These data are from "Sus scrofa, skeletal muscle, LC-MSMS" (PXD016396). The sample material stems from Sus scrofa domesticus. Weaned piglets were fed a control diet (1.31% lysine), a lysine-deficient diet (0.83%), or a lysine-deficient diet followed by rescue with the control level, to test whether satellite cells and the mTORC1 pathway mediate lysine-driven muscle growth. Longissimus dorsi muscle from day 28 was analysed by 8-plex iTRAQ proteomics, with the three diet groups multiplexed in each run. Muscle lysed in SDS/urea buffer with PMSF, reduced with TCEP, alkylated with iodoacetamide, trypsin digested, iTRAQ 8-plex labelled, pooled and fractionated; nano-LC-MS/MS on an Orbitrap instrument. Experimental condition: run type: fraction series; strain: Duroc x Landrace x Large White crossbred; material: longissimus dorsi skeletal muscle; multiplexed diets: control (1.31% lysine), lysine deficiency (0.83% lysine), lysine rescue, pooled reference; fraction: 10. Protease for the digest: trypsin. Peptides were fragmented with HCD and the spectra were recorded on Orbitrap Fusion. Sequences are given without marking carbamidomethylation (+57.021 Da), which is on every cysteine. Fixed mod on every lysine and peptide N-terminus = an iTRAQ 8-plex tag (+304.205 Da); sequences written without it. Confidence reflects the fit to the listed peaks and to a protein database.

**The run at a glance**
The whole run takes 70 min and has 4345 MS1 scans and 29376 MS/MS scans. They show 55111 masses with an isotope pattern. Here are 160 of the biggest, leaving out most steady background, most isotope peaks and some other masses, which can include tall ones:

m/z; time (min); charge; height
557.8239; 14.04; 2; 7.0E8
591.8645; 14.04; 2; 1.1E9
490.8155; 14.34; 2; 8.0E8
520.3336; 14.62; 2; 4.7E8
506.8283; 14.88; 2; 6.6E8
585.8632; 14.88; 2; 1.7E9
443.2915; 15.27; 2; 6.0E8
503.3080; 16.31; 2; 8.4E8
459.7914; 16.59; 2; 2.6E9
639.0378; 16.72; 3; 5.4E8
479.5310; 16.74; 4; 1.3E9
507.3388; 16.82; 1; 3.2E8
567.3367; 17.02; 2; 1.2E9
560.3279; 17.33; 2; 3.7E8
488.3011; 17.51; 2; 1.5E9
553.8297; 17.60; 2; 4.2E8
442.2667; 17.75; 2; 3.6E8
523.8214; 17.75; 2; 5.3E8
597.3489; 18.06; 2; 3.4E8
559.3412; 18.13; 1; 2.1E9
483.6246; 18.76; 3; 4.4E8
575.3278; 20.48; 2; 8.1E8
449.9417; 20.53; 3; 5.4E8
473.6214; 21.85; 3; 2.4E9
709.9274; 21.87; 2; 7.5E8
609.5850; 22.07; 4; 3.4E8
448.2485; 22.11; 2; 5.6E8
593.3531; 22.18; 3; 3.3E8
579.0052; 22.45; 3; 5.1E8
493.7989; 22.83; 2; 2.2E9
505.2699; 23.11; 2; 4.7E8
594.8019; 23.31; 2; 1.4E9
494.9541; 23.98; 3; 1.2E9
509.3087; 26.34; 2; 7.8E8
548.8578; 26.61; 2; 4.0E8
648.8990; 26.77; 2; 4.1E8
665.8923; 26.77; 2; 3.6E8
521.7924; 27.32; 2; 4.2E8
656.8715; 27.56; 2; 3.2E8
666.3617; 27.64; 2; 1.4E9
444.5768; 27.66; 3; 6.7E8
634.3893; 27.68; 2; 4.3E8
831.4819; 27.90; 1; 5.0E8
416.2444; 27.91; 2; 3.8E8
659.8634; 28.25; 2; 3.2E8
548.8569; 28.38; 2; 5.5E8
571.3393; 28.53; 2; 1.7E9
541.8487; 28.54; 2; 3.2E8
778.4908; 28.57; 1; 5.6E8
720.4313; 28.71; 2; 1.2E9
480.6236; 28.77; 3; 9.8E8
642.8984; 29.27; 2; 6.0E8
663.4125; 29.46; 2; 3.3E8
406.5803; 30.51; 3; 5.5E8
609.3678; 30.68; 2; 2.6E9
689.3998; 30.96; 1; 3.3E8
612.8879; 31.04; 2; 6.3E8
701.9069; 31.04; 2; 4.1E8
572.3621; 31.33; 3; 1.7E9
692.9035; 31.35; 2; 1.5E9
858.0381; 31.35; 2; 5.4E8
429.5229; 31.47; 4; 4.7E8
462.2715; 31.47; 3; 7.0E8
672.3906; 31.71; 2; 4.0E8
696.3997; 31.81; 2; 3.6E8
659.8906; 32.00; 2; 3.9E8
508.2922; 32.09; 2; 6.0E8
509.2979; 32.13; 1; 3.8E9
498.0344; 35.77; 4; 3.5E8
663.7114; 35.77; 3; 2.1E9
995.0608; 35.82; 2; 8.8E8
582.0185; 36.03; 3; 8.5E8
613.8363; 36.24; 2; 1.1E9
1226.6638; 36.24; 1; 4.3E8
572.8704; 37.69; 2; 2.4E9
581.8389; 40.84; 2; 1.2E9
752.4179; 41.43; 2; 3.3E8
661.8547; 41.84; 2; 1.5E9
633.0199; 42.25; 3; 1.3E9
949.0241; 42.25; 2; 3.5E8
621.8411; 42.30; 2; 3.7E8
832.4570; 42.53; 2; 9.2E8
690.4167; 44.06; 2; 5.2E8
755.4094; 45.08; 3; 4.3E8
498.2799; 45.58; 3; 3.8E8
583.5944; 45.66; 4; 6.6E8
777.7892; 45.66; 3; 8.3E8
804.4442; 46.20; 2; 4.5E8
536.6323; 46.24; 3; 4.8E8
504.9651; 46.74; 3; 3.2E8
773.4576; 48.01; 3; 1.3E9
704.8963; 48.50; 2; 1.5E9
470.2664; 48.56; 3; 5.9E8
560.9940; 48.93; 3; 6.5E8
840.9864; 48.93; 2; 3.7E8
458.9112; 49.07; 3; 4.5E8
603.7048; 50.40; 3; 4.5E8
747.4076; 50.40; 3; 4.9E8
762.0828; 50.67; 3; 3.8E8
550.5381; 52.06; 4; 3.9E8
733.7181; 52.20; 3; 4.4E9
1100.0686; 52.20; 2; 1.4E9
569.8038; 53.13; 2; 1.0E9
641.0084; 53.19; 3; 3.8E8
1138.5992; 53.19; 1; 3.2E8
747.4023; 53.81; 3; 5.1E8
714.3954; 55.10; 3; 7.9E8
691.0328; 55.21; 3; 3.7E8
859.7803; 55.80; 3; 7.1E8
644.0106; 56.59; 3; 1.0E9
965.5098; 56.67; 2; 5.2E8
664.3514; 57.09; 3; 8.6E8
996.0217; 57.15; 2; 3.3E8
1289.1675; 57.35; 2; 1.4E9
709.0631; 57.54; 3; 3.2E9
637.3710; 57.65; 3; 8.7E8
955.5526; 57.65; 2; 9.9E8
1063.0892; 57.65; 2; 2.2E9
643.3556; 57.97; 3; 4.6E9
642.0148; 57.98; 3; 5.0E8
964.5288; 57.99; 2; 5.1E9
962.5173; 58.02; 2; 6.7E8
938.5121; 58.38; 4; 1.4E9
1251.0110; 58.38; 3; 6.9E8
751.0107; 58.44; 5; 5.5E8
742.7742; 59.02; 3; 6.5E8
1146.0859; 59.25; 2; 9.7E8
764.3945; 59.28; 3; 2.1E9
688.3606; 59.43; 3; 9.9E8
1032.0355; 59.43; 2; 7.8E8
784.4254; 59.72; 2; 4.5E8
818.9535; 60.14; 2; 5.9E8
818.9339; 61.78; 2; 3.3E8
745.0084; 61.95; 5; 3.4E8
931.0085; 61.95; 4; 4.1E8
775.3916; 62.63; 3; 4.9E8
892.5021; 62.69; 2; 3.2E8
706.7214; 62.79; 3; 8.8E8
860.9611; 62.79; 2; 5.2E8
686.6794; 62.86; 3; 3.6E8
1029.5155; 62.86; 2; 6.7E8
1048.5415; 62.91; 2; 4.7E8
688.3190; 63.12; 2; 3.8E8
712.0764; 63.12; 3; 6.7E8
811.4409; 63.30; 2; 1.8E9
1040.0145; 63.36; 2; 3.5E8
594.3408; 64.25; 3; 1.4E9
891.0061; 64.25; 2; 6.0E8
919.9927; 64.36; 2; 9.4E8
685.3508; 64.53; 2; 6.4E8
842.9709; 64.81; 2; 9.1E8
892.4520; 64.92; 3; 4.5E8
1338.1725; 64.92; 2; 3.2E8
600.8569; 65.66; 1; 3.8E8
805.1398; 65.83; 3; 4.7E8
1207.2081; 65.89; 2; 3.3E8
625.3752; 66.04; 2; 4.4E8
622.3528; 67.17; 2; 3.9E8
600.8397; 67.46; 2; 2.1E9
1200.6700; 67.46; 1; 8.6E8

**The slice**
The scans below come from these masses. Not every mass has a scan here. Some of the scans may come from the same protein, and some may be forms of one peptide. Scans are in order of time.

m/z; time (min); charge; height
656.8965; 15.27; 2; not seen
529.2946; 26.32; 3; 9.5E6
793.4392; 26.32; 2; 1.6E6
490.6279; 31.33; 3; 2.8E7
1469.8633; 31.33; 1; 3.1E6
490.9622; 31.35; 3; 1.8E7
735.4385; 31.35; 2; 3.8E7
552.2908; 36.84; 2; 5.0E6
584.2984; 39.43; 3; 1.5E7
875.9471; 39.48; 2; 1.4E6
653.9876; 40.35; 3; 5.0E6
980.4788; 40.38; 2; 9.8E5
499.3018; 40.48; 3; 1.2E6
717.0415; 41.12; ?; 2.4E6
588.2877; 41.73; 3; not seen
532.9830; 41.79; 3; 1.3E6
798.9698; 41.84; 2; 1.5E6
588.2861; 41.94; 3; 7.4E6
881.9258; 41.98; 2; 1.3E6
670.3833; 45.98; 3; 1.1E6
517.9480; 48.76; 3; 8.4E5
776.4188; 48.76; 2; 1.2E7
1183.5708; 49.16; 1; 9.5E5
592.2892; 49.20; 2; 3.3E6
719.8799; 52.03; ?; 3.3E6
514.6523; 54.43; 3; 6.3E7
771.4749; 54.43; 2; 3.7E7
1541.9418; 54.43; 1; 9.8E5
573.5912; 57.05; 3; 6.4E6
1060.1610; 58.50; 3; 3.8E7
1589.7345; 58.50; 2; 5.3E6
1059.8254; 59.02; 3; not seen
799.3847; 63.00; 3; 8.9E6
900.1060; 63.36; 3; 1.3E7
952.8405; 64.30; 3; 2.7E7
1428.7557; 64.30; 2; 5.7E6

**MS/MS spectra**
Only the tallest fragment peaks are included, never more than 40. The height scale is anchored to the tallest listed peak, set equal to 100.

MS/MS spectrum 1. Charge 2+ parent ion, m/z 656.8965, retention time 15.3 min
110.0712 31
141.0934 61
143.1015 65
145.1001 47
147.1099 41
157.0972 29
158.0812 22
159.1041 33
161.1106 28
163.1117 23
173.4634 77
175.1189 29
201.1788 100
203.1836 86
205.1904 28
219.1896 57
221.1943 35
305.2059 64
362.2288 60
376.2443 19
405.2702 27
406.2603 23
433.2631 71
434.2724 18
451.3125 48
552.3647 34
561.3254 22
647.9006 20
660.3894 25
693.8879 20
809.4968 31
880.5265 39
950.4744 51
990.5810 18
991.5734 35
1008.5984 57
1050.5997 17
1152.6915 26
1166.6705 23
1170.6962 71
Annotation: y1 +K at 451.3125, y2 +T at 552.3647, y5 +GVT at 809.4968, y6 +A at 880.5265, b1 +Q at 433.2631, b3 +AG at 561.3254, b4 +V at 660.3894, a1 at 405.2702, prec-H2O²⁺ at 647.9006
Possible sequences:
1) QAGVTTK (probable)
Protein: Glycogen debranching enzyme (A0A8D2C351)

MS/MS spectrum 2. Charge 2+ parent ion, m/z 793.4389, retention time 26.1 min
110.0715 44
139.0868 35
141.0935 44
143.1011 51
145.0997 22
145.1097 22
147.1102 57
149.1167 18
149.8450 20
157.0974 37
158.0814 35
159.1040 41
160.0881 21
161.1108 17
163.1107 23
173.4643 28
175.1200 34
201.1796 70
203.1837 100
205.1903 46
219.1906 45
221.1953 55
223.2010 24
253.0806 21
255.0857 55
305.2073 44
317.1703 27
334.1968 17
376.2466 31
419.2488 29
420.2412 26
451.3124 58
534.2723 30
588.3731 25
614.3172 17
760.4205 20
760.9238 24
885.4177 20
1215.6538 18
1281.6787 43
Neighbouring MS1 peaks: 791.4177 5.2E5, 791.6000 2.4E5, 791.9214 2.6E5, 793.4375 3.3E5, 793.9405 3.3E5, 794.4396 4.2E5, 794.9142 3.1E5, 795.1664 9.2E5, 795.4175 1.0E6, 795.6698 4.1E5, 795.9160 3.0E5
Annotation: y1 +K at 451.3124, y2 +H at 588.3731, b1 +N at 419.2488, b2 +D at 534.2723, b5 +SYT at 885.4177, Imm-H at 110.0715, whole tag at 305.2073
Possible sequences:
1) NDSYTLHK (probable)
Protein: 26S proteasome regulatory subunit 8 (PSMC5, P62197)

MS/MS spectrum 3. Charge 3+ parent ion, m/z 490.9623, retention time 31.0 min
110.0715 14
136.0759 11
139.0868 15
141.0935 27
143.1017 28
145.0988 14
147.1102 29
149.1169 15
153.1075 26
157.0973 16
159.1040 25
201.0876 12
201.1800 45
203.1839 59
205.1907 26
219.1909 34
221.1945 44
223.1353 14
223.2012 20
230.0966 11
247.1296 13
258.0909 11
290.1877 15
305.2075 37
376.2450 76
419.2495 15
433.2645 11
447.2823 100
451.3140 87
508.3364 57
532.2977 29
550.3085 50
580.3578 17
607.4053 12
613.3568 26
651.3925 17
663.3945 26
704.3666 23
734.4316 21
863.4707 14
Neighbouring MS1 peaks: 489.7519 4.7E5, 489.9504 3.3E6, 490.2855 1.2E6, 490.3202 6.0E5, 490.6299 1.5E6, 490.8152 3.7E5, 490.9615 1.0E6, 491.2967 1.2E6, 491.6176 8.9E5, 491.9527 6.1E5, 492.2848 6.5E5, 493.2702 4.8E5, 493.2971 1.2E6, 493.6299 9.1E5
Annotation: y1 +K at 451.3140, y2 +G at 508.3364, y3 +V at 607.4053, b3 +SGT at 550.3085, b4 +I at 663.3945, b5 +A at 734.4316, b6 +E at 863.4707, b3-H2O at 532.2977
Possible sequences:
1) SGTIAEVGK with an M+1 precursor (secure)
Protein: Glycogen debranching enzyme (A0A8D2C351)

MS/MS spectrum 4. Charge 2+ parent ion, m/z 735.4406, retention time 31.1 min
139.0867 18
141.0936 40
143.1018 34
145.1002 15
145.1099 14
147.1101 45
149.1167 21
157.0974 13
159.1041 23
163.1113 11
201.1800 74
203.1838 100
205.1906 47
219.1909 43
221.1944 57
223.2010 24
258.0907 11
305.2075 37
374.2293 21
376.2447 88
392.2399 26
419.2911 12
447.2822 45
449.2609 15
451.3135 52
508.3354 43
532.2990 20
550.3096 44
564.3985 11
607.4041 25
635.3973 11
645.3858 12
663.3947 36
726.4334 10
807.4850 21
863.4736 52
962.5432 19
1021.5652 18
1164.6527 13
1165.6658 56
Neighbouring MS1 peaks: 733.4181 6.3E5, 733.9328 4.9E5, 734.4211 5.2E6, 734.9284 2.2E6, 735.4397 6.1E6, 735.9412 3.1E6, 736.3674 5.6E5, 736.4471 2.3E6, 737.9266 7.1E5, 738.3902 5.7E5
Annotation: y1 +K at 451.3135, y2 +G at 508.3354, y3 +V at 607.4041, y5 +AE at 807.4850, b1 +S at 392.2399, b2 +G at 449.2609, b3 +T at 550.3096, b4 +I at 663.3947, b6 +AE at 863.4736, b7 +V at 962.5432, b3-H2O at 532.2990, b4-H2O at 645.3858, a4 at 635.3973, prec-H2O²⁺ at 726.4334
Possible sequences:
1) SGTIAEVGK (secure)
Protein: Glycogen debranching enzyme (A0A8D2C351)

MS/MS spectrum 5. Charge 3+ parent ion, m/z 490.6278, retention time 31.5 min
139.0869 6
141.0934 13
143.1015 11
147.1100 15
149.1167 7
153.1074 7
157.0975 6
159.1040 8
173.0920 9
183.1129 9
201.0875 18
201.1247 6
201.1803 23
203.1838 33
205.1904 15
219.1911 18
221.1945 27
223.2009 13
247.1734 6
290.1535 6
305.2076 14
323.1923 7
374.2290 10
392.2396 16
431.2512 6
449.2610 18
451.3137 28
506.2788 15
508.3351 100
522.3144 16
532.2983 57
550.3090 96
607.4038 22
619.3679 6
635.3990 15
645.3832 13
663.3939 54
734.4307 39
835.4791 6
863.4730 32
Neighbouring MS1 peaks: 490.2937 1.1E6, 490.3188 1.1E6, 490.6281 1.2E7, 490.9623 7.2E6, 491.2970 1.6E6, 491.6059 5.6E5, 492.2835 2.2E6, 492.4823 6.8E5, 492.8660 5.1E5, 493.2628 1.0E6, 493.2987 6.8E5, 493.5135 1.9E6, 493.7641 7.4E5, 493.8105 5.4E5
The same neutral mass as scan 4, at another charge and at about the same time. Shared peaks include scan 4's b1, b2, b3, b4, b6, y1, y2 and y3.
Annotation: y1 +K at 451.3137, y2 +G at 508.3351, y3 +V at 607.4038, b1 +S at 392.2396, b2 +G at 449.2610, b3 +T at 550.3090, b4 +I at 663.3939, b5 +A at 734.4307, b6 +E at 863.4730, b2-H2O at 431.2512, b3-H2O at 532.2983, b4-H2O at 645.3832, a3 at 522.3144, a4 at 635.3990, a6 at 835.4791, VG internal at 157.0975, whole tag at 305.2076
Possible sequences:
1) SGTIAEVGK (secure)
Protein: Glycogen debranching enzyme (A0A8D2C351)

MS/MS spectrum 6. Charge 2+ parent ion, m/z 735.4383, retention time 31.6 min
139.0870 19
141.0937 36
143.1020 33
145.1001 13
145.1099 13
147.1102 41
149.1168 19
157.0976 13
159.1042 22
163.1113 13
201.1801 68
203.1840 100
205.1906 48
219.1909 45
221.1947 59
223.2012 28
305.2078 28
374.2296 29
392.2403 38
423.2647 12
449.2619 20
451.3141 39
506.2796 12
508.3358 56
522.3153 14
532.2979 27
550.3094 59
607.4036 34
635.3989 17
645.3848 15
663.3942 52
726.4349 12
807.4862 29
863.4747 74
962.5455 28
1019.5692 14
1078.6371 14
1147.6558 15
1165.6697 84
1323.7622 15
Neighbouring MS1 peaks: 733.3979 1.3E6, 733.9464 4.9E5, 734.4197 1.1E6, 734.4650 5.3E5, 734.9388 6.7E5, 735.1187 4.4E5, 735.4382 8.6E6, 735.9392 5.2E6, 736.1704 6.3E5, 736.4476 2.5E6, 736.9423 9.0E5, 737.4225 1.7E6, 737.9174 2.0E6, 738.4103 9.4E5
Same neutral mass as scan 5, in a different charge state and at about the same time. Recurring here: scan 5's b1, b2, b3, b4, b6, y1, y2 and y3.
Annotation: y1 +K at 451.3141, y2 +G at 508.3358, y3 +V at 607.4036, y5 +AE at 807.4862, y8 +GTI at 1078.6371, b1 +S at 392.2403, b2 +G at 449.2619, b3 +T at 550.3094, b4 +I at 663.3942, b6 +AE at 863.4747, b7 +V at 962.5455, b8 +G at 1019.5692, b3-H2O at 532.2979, b4-H2O at 645.3848, a3 at 522.3153, a4 at 635.3989, prec-H2O²⁺ at 726.4349, VG internal at 157.0976
Possible sequences:
1) SGTIAEVGK (secure)
Protein: Glycogen debranching enzyme (A0A8D2C351)

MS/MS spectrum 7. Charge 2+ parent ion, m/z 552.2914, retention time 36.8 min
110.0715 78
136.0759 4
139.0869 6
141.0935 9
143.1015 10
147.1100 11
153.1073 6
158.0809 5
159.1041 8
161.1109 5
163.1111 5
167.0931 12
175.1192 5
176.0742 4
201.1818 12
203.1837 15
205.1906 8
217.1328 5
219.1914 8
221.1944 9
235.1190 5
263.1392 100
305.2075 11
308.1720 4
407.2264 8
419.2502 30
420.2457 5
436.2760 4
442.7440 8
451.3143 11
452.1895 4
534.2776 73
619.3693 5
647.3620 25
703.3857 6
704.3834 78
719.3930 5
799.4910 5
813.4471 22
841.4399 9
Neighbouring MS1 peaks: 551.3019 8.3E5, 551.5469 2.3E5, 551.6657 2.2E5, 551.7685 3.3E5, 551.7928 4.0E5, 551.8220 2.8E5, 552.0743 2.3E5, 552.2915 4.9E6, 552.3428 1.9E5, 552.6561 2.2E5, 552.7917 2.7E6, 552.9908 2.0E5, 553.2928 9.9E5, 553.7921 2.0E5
Annotation: y2 +PF at 263.1392, b1 +N at 419.2502, b2 +D at 534.2776, b3 +L at 647.3620, b4 +G at 704.3834, b5 +H at 841.4399, a3 at 619.3693, a5 at 813.4471, HP internal at 235.1190, LGH internal at 308.1720, Imm-H at 110.0715, whole tag at 305.2075
Possible sequences:
1) NDLGHPF (probable)
Protein: Glycogen debranching enzyme (A0A8D2C351)

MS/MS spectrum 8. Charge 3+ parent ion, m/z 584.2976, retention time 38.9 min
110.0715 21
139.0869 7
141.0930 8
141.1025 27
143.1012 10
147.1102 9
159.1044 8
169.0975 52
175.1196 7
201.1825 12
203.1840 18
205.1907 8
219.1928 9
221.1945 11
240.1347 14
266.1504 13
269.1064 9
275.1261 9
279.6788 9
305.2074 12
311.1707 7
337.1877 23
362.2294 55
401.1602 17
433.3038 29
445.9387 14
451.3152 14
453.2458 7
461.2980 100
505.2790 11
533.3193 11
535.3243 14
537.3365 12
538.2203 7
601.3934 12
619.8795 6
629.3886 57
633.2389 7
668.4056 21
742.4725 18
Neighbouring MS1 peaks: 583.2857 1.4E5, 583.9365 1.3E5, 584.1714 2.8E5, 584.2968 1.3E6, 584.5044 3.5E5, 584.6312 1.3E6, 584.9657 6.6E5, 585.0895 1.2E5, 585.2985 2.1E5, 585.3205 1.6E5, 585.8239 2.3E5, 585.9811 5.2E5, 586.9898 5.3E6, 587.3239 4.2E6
Annotation: y3 +HMN at 401.1602, y4 +H at 538.2203, b1 +G at 362.2294, b2 +V at 461.2980, b4 +PA at 629.3886, b5 +L at 742.4725, a2 at 433.3038, a4 at 601.3934, PA-CO internal at 141.1025, PA internal at 169.0975, HM internal at 269.1064, HH internal at 275.1261, Imm-H at 110.0715
Possible sequences:
1) GVPALIENDHHMN (secure)
Protein: Glycogen debranching enzyme (A0A8D2C351)

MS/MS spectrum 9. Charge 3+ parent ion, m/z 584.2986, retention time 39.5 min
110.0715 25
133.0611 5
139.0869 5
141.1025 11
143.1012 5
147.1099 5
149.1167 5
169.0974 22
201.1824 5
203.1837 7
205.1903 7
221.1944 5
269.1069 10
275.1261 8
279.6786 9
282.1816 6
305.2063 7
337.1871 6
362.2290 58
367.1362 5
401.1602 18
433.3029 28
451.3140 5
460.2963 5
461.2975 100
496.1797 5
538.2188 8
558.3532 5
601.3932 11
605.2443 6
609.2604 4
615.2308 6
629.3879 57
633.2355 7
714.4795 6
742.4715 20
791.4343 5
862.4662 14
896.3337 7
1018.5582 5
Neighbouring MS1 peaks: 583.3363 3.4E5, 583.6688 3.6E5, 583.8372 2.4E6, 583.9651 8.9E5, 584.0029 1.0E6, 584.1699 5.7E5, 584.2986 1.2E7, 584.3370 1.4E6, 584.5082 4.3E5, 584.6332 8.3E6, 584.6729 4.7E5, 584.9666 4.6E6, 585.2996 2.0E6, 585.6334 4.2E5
The same precursor as scan 8. Shared peaks include scan 8's b1, b2, b4, b5, y3 and y4.
Annotation: y1 +N at 133.0611, y3 +HM at 401.1602, y4 +H at 538.2188, y7 +END at 896.3337, b1 +G at 362.2290, b2 +V at 461.2975, b3 +P at 558.3532, b4 +A at 629.3879, b5 +L at 742.4715, a2 at 433.3029, a4 at 601.3932, a5 at 714.4795, PA-CO internal at 141.1025, PA internal at 169.0974, HM internal at 269.1069, HH internal at 275.1261, PAL internal at 282.1816, NDH internal at 367.1362, ENDH internal at 496.1797, Imm-H at 110.0715
Possible sequences:
1) GVPALIENDHHMN (secure)
Protein: Glycogen debranching enzyme (A0A8D2C351)

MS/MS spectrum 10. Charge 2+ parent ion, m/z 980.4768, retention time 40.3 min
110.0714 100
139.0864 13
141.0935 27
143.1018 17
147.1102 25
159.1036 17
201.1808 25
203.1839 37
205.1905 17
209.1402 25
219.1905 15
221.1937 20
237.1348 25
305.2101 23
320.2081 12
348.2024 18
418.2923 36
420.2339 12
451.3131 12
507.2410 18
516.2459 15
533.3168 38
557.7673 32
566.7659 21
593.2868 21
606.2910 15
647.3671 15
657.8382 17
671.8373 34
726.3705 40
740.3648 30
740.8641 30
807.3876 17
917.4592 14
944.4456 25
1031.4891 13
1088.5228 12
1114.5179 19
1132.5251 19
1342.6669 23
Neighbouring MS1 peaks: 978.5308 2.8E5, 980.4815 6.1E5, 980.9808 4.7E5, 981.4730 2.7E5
Annotation: b1 +L at 418.2923, b2 +D at 533.3168, b3 +N at 647.3671, b4 +C at 807.3876, b5 +H at 944.4456, b6 +S at 1031.4891, b7 +T at 1132.5251, b7²⁺ at 566.7659, b9 +PL at 1342.6669, b9²⁺ at 671.8373, b10²⁺ +H at 740.3648, b7-H2O at 1114.5179, b7-H2O²⁺ at 557.7673, b8-H2O²⁺ at 606.2910, HV internal at 237.1348, PLH internal at 348.2024, Imm-H at 110.0714, whole tag at 305.2101, b10²⁺ isotope at 740.8641
Possible sequences:
1) LDNCHSTPLHVAEY (secure)
Protein: Glycogen debranching enzyme (A0A8D2C351)

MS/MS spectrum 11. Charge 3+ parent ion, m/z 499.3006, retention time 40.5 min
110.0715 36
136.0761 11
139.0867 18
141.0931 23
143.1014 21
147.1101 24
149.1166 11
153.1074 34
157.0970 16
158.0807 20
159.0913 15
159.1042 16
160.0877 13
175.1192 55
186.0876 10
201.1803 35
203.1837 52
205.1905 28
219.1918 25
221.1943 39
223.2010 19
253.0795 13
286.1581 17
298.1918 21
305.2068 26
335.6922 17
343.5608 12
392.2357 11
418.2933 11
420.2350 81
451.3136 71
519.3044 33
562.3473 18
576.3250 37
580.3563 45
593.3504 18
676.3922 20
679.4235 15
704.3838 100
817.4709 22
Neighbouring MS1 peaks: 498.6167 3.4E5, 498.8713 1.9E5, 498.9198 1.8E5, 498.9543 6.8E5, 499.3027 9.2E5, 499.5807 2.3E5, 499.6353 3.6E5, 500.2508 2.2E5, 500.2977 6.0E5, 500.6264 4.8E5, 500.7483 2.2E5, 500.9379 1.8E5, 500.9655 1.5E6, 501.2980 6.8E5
Annotation: y1 +K at 451.3136, y2 +E at 580.3563, y3 +V at 679.4235, b1 +D at 420.2350, b2 +V at 519.3044, b3 +G at 576.3250, b4 +Q at 704.3838, b5 +L at 817.4709, y2-H2O at 562.3473, a4 at 676.3922
Possible sequences:
1) DVGQLVEK (secure)
Protein: Glycogen debranching enzyme (A0A8D2C351)

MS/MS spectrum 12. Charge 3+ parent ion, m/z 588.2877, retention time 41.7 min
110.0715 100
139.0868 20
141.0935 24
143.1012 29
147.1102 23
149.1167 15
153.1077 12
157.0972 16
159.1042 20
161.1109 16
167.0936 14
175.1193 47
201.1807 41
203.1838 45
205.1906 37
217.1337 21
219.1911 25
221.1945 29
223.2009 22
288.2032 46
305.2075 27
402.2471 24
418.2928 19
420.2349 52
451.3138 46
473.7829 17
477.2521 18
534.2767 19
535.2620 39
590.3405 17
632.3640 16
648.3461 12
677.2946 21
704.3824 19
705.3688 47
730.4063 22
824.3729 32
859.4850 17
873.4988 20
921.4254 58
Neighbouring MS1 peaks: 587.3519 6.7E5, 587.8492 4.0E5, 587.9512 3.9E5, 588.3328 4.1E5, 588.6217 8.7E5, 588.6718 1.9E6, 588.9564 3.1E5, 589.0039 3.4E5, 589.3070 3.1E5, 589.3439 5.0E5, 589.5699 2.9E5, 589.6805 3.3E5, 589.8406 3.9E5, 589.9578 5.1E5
Annotation: y1 +R at 175.1193, y2 +L at 288.2032, y3 +N at 402.2471, y5 +CD at 677.2946, y6 +F at 824.3729, y7 +P at 921.4254, b1 +N(deam) at 420.2349, b2 +D at 535.2620, b3 +L at 648.3461, b4 +G at 705.3688, Imm-H at 110.0715
Possible sequences:
1) N(deam)DLGHPFCDNLR (secure)
Protein: Glycogen debranching enzyme (A0A8D2C351)

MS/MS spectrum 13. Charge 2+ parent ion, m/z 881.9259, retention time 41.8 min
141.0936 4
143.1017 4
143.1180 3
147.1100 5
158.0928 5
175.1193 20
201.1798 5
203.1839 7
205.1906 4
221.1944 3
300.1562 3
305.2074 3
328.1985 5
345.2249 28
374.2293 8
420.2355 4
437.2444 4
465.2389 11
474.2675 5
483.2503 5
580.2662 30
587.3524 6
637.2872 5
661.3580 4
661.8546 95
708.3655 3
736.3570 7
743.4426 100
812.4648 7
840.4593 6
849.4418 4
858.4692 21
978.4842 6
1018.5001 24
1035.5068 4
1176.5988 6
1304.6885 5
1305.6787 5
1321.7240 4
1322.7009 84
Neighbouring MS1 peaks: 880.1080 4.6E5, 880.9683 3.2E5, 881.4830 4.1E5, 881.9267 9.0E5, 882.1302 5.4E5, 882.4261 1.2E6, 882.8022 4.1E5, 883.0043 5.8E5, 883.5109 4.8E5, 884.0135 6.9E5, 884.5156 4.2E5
Annotation: none
Possible sequences: none found

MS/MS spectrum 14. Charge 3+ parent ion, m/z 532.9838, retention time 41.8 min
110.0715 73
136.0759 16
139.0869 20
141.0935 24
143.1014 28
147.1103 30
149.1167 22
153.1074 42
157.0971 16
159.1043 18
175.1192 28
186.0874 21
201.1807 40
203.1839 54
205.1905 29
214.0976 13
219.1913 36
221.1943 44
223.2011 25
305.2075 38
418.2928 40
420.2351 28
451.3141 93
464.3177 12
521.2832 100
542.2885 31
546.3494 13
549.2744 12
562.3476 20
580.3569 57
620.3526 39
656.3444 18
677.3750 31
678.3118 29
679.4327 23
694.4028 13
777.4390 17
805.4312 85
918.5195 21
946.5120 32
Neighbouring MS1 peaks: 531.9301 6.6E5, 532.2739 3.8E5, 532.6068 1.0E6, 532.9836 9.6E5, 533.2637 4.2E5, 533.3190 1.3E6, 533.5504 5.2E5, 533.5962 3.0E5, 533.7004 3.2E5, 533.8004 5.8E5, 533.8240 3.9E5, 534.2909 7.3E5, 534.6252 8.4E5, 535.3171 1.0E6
Compared with scan 11, the neutral mass is about 101.05 Da heavier. Shared peaks include scan 11's y1, y2 and y3. Shifted by that mass: that scan's b1 to 521.2832 (b2 here), b2 to 620.3526 (b3 here), b3 to 677.3750 (b4 here), b4 to 805.4312 (b5 here), b5 to 918.5195 (b6 here).
Annotation: y1 +K at 451.3141, y2 +E at 580.3569, y3 +V at 679.4327, b2 +TD at 521.2832, b3 +V at 620.3526, b4 +G at 677.3750, b5 +Q at 805.4312, b6 +L at 918.5195, y2-H2O at 562.3476, a5 at 777.4390
Possible sequences:
1) TDVGQLVEK (secure)
Protein: Glycogen debranching enzyme (A0A8D2C351)

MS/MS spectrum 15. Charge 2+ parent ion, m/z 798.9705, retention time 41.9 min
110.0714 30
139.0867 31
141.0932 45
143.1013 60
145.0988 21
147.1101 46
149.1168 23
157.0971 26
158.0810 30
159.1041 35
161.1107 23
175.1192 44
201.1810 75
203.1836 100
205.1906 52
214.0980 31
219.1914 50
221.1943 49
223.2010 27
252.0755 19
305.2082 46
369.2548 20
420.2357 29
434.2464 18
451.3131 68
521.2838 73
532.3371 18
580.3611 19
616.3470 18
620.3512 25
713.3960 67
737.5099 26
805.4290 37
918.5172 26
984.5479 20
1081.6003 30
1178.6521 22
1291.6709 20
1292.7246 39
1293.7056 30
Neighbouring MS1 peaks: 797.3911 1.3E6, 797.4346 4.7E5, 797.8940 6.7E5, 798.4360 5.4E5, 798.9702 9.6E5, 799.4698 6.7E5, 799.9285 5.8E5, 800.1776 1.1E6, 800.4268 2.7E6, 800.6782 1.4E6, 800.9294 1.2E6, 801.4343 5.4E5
Same neutral mass as scan 14, in a different charge state and at about the same time. The peaks in common include scan 14's b2, b3, b5, b6, y1 and y2.
Annotation: y1 +K at 451.3131, y2 +E at 580.3611, b2 +TD at 521.2838, b3 +V at 620.3512, b5 +GQ at 805.4290, b6 +L at 918.5172, whole tag at 305.2082
Possible sequences:
1) TDVGQLVEK (secure)
Protein: Glycogen debranching enzyme (A0A8D2C351)

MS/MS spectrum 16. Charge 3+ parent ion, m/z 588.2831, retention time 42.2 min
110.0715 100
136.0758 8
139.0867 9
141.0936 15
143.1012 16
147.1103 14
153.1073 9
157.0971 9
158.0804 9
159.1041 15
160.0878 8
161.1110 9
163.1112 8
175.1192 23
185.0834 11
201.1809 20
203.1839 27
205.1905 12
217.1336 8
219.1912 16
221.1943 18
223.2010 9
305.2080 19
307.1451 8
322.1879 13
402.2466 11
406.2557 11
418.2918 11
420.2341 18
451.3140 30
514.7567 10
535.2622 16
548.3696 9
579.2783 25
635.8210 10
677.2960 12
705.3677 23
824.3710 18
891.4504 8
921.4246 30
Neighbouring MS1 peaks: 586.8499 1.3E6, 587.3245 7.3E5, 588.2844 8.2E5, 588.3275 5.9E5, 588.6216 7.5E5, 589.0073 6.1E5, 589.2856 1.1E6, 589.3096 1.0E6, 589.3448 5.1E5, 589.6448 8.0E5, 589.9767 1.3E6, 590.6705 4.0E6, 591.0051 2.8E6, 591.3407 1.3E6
The same precursor as scan 12 and at about the same time. Recurring here: scan 12's b1, b2, b4, y1, y3, y5, y6 and y7.
Annotation: y1 +R at 175.1192, y3 +NL at 402.2466, y5 +CD at 677.2960, y6 +F at 824.3710, y7 +P at 921.4246, b1 +N(deam) at 420.2341, b2 +D at 535.2622, b4 +LG at 705.3677, Imm-H at 110.0715
Possible sequences:
1) N(deam)DLGHPFCDNLR (secure)
Protein: Glycogen debranching enzyme (A0A8D2C351)

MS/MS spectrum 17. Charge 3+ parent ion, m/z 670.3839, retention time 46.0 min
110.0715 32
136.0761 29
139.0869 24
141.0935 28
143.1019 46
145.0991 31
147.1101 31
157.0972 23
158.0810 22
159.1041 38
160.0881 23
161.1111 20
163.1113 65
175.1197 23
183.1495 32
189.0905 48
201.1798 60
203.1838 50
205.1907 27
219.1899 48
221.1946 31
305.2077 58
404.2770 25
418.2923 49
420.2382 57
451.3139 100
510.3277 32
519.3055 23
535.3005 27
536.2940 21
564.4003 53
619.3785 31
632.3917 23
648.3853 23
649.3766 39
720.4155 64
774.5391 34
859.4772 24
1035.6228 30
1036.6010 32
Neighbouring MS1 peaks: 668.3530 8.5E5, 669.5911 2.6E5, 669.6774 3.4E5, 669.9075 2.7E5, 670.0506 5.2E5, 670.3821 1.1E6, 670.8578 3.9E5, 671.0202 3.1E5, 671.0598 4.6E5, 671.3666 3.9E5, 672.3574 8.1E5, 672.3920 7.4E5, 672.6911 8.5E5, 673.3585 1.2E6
Annotation: y1 +K at 451.3139, y2 +L at 564.4003, y4 +PI at 774.5391, b3 +SGS at 536.2940, b4 +L at 649.3766, b5 +A at 720.4155
Possible sequences:
1) SGSLAVDN(deam)ADPILK (uncertain)
2) SGSLAVDNADPILK with an M+1 precursor (outside chance)
Either deamidation, or the instrument picked a heavier isotope.
Protein: Glycogen debranching enzyme (A0A8D2C351)

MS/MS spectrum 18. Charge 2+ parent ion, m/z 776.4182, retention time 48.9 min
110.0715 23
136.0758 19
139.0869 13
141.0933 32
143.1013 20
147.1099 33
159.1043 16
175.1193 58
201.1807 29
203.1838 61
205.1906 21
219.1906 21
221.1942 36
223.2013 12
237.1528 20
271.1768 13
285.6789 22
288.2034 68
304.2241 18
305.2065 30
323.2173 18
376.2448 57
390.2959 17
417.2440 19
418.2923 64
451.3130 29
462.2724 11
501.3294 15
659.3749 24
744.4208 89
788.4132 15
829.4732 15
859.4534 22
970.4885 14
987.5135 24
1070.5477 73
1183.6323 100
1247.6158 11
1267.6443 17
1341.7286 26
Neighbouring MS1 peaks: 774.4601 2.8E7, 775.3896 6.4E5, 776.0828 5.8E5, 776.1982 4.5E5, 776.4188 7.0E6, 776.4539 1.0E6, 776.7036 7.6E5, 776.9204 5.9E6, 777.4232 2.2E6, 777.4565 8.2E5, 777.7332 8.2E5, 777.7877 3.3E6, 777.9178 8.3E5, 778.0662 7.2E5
Annotation: y1 +R at 175.1193, y2 +L at 288.2034, y3 +E at 417.2440, y5 +LE at 659.3749, y6 +E at 788.4132, b1 +I at 418.2923, y2-NH3 at 271.1768, b8-NH3 at 1247.6158, a1 at 390.2959
Possible sequences:
1) ISMQELEELR (secure)
Protein: Gamma-tubulin complex component (TUBGCP2, A0A480VJI0)

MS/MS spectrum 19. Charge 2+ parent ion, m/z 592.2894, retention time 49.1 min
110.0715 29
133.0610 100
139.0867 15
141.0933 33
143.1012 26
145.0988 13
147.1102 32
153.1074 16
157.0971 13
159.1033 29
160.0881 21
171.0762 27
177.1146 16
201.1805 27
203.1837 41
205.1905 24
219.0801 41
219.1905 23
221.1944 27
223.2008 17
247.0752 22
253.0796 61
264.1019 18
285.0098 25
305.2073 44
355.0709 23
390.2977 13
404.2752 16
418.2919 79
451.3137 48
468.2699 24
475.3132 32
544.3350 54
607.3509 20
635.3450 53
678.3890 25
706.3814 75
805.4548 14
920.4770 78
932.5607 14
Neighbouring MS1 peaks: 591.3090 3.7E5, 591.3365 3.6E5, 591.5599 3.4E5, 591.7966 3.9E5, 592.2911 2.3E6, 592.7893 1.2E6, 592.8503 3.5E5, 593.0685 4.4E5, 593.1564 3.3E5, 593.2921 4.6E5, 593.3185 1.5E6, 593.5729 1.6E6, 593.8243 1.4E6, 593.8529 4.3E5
Annotation: y1 +N at 133.0610, y2 +M at 264.1019, b1 +L at 418.2919, b2 +G at 475.3132, b3 +C at 635.3450, b4 +A at 706.3814, b5 +V at 805.4548, b6 +D at 920.4770, y2-NH3 at 247.0752, a1 at 390.2977, a3 at 607.3509, a4 at 678.3890
Possible sequences:
1) LGCAVDMN (secure)
Protein: Glycogen debranching enzyme (A0A8D2C351)

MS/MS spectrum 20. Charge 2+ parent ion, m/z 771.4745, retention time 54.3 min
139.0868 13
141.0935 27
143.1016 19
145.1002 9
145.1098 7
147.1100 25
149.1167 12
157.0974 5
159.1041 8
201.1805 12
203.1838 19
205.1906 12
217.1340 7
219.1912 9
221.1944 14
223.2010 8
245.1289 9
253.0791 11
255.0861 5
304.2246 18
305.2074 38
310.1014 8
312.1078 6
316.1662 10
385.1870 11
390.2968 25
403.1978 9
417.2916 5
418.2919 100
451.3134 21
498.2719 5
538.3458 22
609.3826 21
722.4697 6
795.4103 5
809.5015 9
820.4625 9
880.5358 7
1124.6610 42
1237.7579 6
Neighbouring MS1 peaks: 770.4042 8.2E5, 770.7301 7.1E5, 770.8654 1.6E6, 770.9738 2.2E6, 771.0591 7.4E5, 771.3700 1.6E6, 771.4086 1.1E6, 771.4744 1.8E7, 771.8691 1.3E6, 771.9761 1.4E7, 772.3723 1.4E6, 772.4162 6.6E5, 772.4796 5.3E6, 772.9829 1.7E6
Annotation: y1 +K at 451.3134, y2 +S at 538.3458, y3 +A at 609.3826, y4 +I at 722.4697, y5 +S at 809.5015, y6 +A at 880.5358, y8 +PF at 1124.6610, b1 +I at 418.2919, a1 at 390.2968, PF-CO internal at 217.1340, PF internal at 245.1289, PFA internal at 316.1662, PFAS internal at 403.1978
Possible sequences:
1) IPFASIASK (secure)
Protein: Glycogen debranching enzyme (A0A8D2C351)

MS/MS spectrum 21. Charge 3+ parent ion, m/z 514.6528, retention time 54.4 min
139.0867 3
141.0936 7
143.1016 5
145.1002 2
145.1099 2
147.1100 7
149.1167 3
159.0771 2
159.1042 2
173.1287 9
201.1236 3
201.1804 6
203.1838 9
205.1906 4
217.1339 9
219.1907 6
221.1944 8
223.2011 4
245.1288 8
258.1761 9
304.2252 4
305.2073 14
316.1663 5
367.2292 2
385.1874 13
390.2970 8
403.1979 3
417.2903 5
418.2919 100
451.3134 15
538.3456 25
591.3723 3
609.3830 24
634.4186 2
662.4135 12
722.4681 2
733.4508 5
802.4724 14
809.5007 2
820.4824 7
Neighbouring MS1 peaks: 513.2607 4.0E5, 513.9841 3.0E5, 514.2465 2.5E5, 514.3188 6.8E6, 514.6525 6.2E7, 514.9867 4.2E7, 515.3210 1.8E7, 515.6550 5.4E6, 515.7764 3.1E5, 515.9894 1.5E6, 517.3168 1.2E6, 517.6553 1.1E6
The same neutral mass as scan 20, at another charge and at about the same time. The peaks in common include scan 20's b1, y1, y2, y3, y4 and y5.
Annotation: y1 +K at 451.3134, y2 +S at 538.3456, y3 +A at 609.3830, y4 +I at 722.4681, y5 +S at 809.5007, b1 +I at 418.2919, b3 +PF at 662.4135, b4 +A at 733.4508, b5 +S at 820.4824, y3-H2O at 591.3723, b5-H2O at 802.4724, a1 at 390.2970, a3 at 634.4186, AS internal at 159.0771, SI-CO internal at 173.1287, SI internal at 201.1236, PF-CO internal at 217.1339, PF internal at 245.1288, PFA internal at 316.1663, PFAS internal at 403.1979
Possible sequences:
1) IPFASIASK (secure)
Protein: Glycogen debranching enzyme (A0A8D2C351)

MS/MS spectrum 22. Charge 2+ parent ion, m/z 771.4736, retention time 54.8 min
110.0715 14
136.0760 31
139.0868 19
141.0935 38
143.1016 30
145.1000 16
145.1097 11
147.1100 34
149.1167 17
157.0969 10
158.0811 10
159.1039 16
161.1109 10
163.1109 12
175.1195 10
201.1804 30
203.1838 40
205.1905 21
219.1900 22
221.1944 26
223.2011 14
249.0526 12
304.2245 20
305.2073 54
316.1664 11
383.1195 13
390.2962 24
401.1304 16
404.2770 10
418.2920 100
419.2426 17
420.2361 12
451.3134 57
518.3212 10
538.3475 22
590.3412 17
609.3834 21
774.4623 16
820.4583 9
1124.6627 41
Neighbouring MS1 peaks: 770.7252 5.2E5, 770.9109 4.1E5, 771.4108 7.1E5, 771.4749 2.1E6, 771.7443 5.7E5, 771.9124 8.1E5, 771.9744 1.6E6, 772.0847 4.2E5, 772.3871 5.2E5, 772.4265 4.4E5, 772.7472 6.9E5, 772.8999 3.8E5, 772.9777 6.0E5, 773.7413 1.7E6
The same precursor as scan 20 and at about the same time. Recurring here: that scan's b1, y1, y2, y3 and y8.
Annotation: y1 +K at 451.3134, y2 +S at 538.3475, y3 +A at 609.3834, y8 at 1124.6627, b1 +I at 418.2920, a1 at 390.2962
Possible sequences:
1) IPFASIASK (secure)
Protein: Glycogen debranching enzyme (A0A8D2C351)

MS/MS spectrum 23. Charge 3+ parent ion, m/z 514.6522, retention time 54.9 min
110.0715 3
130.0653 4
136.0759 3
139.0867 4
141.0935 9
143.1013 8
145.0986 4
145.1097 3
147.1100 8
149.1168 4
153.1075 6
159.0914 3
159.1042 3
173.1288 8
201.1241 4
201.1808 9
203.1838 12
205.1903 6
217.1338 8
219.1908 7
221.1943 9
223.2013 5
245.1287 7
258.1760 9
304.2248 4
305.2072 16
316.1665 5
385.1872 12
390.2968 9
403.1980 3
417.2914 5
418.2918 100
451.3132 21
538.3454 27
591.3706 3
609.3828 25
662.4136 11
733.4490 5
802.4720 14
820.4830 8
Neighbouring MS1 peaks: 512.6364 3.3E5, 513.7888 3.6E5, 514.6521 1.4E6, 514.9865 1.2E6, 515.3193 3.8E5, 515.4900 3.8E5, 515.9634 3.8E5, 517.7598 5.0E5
Same neutral mass as scan 20, at another charge. Recurring here: scan 20's b1, y1, y2 and y3.
Annotation: y1 +K at 451.3132, y2 +S at 538.3454, y3 +A at 609.3828, b1 +I at 418.2918, b3 +PF at 662.4136, b4 +A at 733.4490, b5 +S at 820.4830, y3-H2O at 591.3706, b5-H2O at 802.4720, a1 at 390.2968, PF-CO internal at 217.1338, PF internal at 245.1287
Possible sequences:
1) IPFASIASK (secure)
Protein: Glycogen debranching enzyme (A0A8D2C351)

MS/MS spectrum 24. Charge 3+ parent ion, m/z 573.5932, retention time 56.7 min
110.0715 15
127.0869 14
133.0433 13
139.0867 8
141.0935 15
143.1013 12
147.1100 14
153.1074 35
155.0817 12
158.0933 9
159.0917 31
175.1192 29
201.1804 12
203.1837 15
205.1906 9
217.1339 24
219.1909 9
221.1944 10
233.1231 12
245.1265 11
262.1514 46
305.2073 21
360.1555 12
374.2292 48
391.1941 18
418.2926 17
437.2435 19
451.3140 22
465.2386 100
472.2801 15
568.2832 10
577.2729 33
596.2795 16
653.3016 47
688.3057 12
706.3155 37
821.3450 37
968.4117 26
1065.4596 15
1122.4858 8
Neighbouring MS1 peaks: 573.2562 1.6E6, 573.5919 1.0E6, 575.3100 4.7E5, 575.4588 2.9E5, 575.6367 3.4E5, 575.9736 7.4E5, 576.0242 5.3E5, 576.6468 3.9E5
Annotation: y1 +R at 175.1192, y2 +S at 262.1514, y3 +E at 391.1941, y4 +W at 577.2729, y5 +E at 706.3155, y6 +D at 821.3450, y7 +F at 968.4117, y8 +P at 1065.4596, y9 +G at 1122.4858, b1 +C at 465.2386, b2 +M at 596.2795, b3 +G at 653.3016, y1-NH3 at 158.0933, y2-NH3 at 245.1265, y5-H2O at 688.3057, a2 at 568.2832, GP-CO internal at 127.0869, GP internal at 155.0817, PFD internal at 360.1555, Imm-C(cam) at 133.0433, Imm-W at 159.0917
Possible sequences:
1) CMGPFDEWESR with an M+1 precursor (secure)
Protein: Glycogen debranching enzyme (A0A8D2C351)

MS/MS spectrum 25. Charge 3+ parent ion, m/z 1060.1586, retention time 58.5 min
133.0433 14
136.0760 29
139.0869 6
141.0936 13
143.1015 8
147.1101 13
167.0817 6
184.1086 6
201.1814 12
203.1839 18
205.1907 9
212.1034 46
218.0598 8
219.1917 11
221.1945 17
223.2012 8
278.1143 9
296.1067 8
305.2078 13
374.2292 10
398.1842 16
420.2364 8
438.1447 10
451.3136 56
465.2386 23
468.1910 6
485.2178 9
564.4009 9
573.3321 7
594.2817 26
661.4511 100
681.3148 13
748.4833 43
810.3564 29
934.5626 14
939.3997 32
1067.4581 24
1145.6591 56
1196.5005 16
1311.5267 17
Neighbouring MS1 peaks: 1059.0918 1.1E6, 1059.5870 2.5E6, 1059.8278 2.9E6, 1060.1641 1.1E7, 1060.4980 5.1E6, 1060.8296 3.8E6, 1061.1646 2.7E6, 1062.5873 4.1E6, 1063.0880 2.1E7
Annotation: y1 +K at 451.3136, y2 +L at 564.4009, y3 +P at 661.4511, y4 +S at 748.4833, y5 +W at 934.5626, y7 +PN at 1145.6591, y7²⁺ at 573.3321, b1 +C at 465.2386, b2 +E at 594.2817, b3 +S at 681.3148, b4 +E at 810.3564, b5 +E at 939.3997, b6 +Q at 1067.4581, b7 +E at 1196.5005, b8 +D at 1311.5267, PN-CO internal at 184.1086, PN internal at 212.1034, GC internal at 218.0598, YN internal at 278.1143, CYN internal at 438.1447, Imm-C(cam) at 133.0433, Imm-Y at 136.0760
Possible sequences:
1) CESEEQEDGGGCYNIPNWSPLK with an M+1 precursor (probable)
2) CESEEQEDGGGCYN(deam)IPNWSPLK (outside chance)
Either deamidation, or the instrument picked a heavier isotope.
Protein: Glycogen debranching enzyme (A0A8D2C351)

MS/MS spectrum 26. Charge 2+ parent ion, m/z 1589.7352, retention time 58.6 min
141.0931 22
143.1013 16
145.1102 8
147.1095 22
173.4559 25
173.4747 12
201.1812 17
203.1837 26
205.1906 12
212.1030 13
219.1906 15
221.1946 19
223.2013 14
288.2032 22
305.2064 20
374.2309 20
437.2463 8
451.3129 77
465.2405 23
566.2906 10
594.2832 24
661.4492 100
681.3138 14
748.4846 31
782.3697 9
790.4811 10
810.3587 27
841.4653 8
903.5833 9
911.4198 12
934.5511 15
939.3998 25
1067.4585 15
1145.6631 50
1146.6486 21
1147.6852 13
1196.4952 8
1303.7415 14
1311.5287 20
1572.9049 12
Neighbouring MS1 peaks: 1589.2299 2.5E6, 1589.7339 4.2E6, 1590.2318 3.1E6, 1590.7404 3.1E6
Annotation: y1 +K at 451.3129, y3 +PL at 661.4492, y4 +S at 748.4846, y5 +W at 934.5511, y7 +PN at 1145.6631, b1 +C at 465.2405, b2 +E at 594.2832, b3 +S at 681.3138, b4 +E at 810.3587, b5 +E at 939.3998, b6 +Q at 1067.4585, b7 +E at 1196.4952, b8 +D at 1311.5287, a1 at 437.2463, a2 at 566.2906, PN internal at 212.1030
Possible sequences:
1) CESEEQEDGGGCYNIPNWSPLK with an M+1 precursor (probable)
Protein: Glycogen debranching enzyme (A0A8D2C351)

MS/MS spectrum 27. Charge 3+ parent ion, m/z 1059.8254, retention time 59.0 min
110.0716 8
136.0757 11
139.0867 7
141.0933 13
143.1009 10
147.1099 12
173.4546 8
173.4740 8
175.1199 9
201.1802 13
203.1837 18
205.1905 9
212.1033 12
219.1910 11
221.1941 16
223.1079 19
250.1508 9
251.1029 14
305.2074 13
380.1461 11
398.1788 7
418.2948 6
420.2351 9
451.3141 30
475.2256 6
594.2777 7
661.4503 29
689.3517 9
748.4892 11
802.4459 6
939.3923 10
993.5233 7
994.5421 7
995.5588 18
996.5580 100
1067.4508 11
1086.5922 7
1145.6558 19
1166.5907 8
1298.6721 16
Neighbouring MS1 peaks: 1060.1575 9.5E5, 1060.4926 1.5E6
Annotation: y1 +K at 451.3141, y3 +PL at 661.4503, y4 +S at 748.4892, y7 +PNW at 1145.6558, b2 +CE at 594.2777, b5 +SEE at 939.3923, b6 +Q at 1067.4508, PNW internal at 398.1788, Imm-Y at 136.0757, whole tag at 305.2074
Possible sequences:
1) CESEEQEDGGGCYNIPNWSPLK (probable)
Protein: Glycogen debranching enzyme (A0A8D2C351)

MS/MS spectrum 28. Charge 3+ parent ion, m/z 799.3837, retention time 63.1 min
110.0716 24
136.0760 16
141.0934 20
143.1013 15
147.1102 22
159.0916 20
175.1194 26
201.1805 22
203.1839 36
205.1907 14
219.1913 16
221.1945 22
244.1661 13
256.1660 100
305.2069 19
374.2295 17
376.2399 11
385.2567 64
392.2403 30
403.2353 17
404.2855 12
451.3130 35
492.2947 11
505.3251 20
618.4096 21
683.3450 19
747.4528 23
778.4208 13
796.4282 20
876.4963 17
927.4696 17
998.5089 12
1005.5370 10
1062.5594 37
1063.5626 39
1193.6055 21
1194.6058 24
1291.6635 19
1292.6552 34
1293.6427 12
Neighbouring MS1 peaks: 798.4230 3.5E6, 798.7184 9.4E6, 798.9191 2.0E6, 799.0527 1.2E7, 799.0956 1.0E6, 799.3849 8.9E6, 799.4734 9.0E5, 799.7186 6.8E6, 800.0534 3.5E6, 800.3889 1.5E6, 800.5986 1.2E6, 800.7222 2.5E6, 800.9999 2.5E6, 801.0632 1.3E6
Annotation: y1 +R at 175.1194, y3 +PL at 385.2567, b3 +ACF at 683.3450, b4 +L at 796.4282, b5 +M at 927.4696, b6 +A at 998.5089, b4-H2O at 778.4208, Imm-H at 110.0716, Imm-W at 159.0916
Possible sequences:
1) ACFLMAHNGWVMGDDPLR with an M+2 precursor (uncertain)
2) ACFLMAHN(deam)GWVMGDDPLR with an M+1 precursor (outside chance)
Either deamidation, or the instrument picked a heavier isotope.
Protein: Glycogen debranching enzyme (A0A8D2C351), if the peptide is right

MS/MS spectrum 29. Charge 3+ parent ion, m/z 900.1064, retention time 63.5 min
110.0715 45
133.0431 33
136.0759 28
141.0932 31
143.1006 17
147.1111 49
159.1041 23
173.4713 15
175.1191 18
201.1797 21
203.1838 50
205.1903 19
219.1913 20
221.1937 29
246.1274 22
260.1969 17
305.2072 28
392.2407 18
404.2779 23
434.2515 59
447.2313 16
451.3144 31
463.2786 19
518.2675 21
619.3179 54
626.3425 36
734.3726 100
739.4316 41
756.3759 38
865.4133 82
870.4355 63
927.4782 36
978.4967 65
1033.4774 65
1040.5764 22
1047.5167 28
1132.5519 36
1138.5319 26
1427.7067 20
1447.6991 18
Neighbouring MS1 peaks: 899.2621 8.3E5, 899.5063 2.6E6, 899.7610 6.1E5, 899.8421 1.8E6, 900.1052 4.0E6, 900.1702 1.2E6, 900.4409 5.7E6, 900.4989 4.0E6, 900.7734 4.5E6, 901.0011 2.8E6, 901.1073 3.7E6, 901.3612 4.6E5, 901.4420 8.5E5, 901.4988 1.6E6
Annotation: y1 +R at 175.1191, y4 +ANS at 447.2313, y5 +A at 518.2675, y6 +T at 619.3179, y7 +H at 756.3759, y9 +YN at 1033.4774, y10 +V at 1132.5519, y13 +TDV at 1447.6991, b1 +E at 434.2515, b3 +WN at 734.3726, b4 +M at 865.4133, b5 +L at 978.4967, b6 +C at 1138.5319, Imm-H at 110.0715, Imm-C(cam) at 133.0431, Imm-Y at 136.0759
Possible sequences:
1) EWNMLCITDVVYNHTAANSR (secure)
Protein: Glycogen debranching enzyme (A0A8D2C351)

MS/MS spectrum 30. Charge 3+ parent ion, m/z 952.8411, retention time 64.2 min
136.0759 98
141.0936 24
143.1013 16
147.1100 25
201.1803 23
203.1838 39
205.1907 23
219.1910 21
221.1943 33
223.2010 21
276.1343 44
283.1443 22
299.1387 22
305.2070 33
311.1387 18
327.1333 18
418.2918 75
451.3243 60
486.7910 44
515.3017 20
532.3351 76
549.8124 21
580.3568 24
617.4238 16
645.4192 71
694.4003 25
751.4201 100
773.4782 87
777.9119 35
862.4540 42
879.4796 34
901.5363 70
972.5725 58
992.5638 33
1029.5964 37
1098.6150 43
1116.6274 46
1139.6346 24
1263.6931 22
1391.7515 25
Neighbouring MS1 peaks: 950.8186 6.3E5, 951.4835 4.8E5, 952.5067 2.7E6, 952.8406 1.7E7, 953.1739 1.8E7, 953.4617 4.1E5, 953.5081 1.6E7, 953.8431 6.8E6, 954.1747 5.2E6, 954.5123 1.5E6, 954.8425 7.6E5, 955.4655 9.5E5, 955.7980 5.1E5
Annotation: y2 +EK at 580.3568, y3 +N at 694.4003, y4 +G at 751.4201, y5 +Q at 879.4796, y6 +L at 992.5638, y7 +F at 1139.6346, b1 +L at 418.2918, b2 +N at 532.3351, b3 +L at 645.4192, b4 +Q at 773.4782, b5 +Q at 901.5363, b6 +A at 972.5725, b7 +G at 1029.5964, b8 +S at 1116.6274, b9 +F at 1263.6931, b10 +Q at 1391.7515, y5-NH3 at 862.4540, b8-H2O at 1098.6150, a3 at 617.4238, FQ internal at 276.1343, YF-CO internal at 283.1443, YY-CO internal at 299.1387, YF internal at 311.1387, YY internal at 327.1333, Imm-Y at 136.0759
Possible sequences:
1) LNLQQAGSFQYYFLQGNEK (secure)
Protein: Glycogen debranching enzyme (A0A8D2C351)

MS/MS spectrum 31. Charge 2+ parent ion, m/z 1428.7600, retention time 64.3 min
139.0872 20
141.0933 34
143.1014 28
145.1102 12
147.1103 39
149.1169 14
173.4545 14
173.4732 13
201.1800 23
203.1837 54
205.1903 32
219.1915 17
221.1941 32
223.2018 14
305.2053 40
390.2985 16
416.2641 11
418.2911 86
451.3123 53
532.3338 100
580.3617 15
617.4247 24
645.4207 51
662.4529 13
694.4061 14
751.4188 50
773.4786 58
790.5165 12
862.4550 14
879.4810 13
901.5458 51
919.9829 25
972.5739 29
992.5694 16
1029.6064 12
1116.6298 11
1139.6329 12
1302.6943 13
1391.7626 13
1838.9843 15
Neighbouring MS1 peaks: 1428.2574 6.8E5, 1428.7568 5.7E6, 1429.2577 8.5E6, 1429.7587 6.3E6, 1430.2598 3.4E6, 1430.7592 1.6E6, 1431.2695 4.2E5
The same neutral mass as scan 30, at another charge and at about the same time. Shared peaks include scan 30's b8, b10, y2, y3, y4, y5, y6 and y7.
Annotation: y1 +K at 451.3123, y2 +E at 580.3617, y3 +N at 694.4061, y4 +G at 751.4188, y5 +Q at 879.4810, y6 +L at 992.5694, y7 +F at 1139.6329, y8 +Y at 1302.6943, b1 +L at 418.2911, b2 +N at 532.3338, b3 +L at 645.4207, b4 +Q at 773.4786, b5 +Q at 901.5458, b6 +A at 972.5739, b7 +G at 1029.6064, b8 +S at 1116.6298, b10 +FQ at 1391.7626, y5-NH3 at 862.4550, a1 at 390.2985, a3 at 617.4247
Possible sequences:
1) LNLQQAGSFQYYFLQGNEK (secure)
Protein: Glycogen debranching enzyme (A0A8D2C351)

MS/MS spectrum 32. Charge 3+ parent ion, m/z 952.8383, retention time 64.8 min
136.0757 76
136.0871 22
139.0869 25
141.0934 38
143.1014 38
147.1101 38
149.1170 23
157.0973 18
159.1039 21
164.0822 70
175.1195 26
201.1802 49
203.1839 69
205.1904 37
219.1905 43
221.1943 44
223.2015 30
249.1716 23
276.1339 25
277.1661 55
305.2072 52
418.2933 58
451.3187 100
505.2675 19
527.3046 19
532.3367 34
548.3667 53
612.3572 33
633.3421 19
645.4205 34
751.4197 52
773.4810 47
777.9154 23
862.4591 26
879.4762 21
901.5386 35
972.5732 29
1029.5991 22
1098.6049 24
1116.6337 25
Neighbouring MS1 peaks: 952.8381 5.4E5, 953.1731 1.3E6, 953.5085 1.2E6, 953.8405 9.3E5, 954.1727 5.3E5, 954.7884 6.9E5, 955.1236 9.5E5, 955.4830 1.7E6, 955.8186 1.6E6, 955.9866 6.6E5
The same precursor as scan 30. Recurring here: scan 30's b3, b4, b5, b6, b7, b8, y4 and y5.
Annotation: y1 +K at 451.3187, y4 +GNE at 751.4197, y5 +Q at 879.4762, b1 +L at 418.2933, b2 +N at 532.3367, b3 +L at 645.4205, b4 +Q at 773.4810, b5 +Q at 901.5386, b6 +A at 972.5732, b7 +G at 1029.5991, b8 +S at 1116.6337, y5-NH3 at 862.4591, b8-H2O at 1098.6049, Imm-Y at 136.0757
Possible sequences:
1) LNLQQAGSFQYYFLQGNEK (secure)
Protein: Glycogen debranching enzyme (A0A8D2C351)

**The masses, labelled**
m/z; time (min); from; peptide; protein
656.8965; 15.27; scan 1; QAGVTTK; Glycogen debranching enzyme (A0A8D2C351)
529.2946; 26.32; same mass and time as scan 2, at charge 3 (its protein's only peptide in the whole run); NDSYTLHK; PSMC5 (rests on one peptide)
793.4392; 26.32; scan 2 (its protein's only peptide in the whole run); NDSYTLHK; PSMC5 (rests on one peptide)
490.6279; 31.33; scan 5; SGTIAEVGK; Glycogen debranching enzyme (A0A8D2C351)
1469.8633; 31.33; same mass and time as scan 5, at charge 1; SGTIAEVGK; Glycogen debranching enzyme (A0A8D2C351)
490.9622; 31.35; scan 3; SGTIAEVGK with an M+1 precursor; Glycogen debranching enzyme (A0A8D2C351)
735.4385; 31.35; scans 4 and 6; SGTIAEVGK; Glycogen debranching enzyme (A0A8D2C351)
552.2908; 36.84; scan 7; NDLGHPF; Glycogen debranching enzyme (A0A8D2C351)
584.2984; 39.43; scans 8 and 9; GVPALIENDHHMN; Glycogen debranching enzyme (A0A8D2C351)
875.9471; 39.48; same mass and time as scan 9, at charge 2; GVPALIENDHHMN; Glycogen debranching enzyme (A0A8D2C351)
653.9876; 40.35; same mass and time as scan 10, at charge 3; LDNCHSTPLHVAEY; Glycogen debranching enzyme (A0A8D2C351)
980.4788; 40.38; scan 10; LDNCHSTPLHVAEY; Glycogen debranching enzyme (A0A8D2C351)
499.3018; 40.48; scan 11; DVGQLVEK; Glycogen debranching enzyme (A0A8D2C351)
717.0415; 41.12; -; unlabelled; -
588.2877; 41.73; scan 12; N(deam)DLGHPFCDNLR; Glycogen debranching enzyme (A0A8D2C351)
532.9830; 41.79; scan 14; TDVGQLVEK; Glycogen debranching enzyme (A0A8D2C351)
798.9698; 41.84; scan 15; TDVGQLVEK; Glycogen debranching enzyme (A0A8D2C351)
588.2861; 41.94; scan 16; N(deam)DLGHPFCDNLR; Glycogen debranching enzyme (A0A8D2C351)
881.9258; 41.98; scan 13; unlabelled; -
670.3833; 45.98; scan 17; SGSLAVDN(deam)ADPILK (uncertain); Glycogen debranching enzyme (A0A8D2C351)
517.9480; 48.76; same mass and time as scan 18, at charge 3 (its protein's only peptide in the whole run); ISMQELEELR; TUBGCP2 (rests on one peptide)
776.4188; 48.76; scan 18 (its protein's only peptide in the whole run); ISMQELEELR; TUBGCP2 (rests on one peptide)
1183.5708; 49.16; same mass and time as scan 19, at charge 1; LGCAVDMN; Glycogen debranching enzyme (A0A8D2C351)
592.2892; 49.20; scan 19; LGCAVDMN; Glycogen debranching enzyme (A0A8D2C351)
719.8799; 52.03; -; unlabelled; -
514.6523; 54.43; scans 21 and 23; IPFASIASK; Glycogen debranching enzyme (A0A8D2C351)
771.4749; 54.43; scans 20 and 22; IPFASIASK; Glycogen debranching enzyme (A0A8D2C351)
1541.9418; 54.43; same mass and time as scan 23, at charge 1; IPFASIASK; Glycogen debranching enzyme (A0A8D2C351)
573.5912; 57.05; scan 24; CMGPFDEWESR with an M+1 precursor; Glycogen debranching enzyme (A0A8D2C351)
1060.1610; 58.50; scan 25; CESEEQEDGGGCYNIPNWSPLK with an M+1 precursor; Glycogen debranching enzyme (A0A8D2C351)
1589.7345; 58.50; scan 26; CESEEQEDGGGCYNIPNWSPLK with an M+1 precursor; Glycogen debranching enzyme (A0A8D2C351)
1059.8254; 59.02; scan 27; CESEEQEDGGGCYNIPNWSPLK; Glycogen debranching enzyme (A0A8D2C351)
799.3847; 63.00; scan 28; ACFLMAHNGWVMGDDPLR with an M+2 precursor (only a guess); Glycogen debranching enzyme (A0A8D2C351), if the peptide is right
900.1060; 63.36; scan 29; EWNMLCITDVVYNHTAANSR; Glycogen debranching enzyme (A0A8D2C351)
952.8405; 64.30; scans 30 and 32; LNLQQAGSFQYYFLQGNEK; Glycogen debranching enzyme (A0A8D2C351)
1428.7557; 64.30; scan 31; LNLQQAGSFQYYFLQGNEK; Glycogen debranching enzyme (A0A8D2C351)

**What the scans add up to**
- Scans 1, 3, 4, 5, 6, 7, 8, 9, 10, 11, 12, 14, 15, 16, 17, 19, 20, 21, 22, 23, 24, 25, 26, 27, 29, 30, 31 and 32: 15 peptides of Glycogen debranching enzyme (A0A8D2C351). These scans cover residues 83-101, 136-146, 195-203, 207-226, 270-282, 353-360, 534-547, 829-835, 885-907, 920-941, 959-970 and 987-995 of its 1541 residues. Scan 28 may belong here too.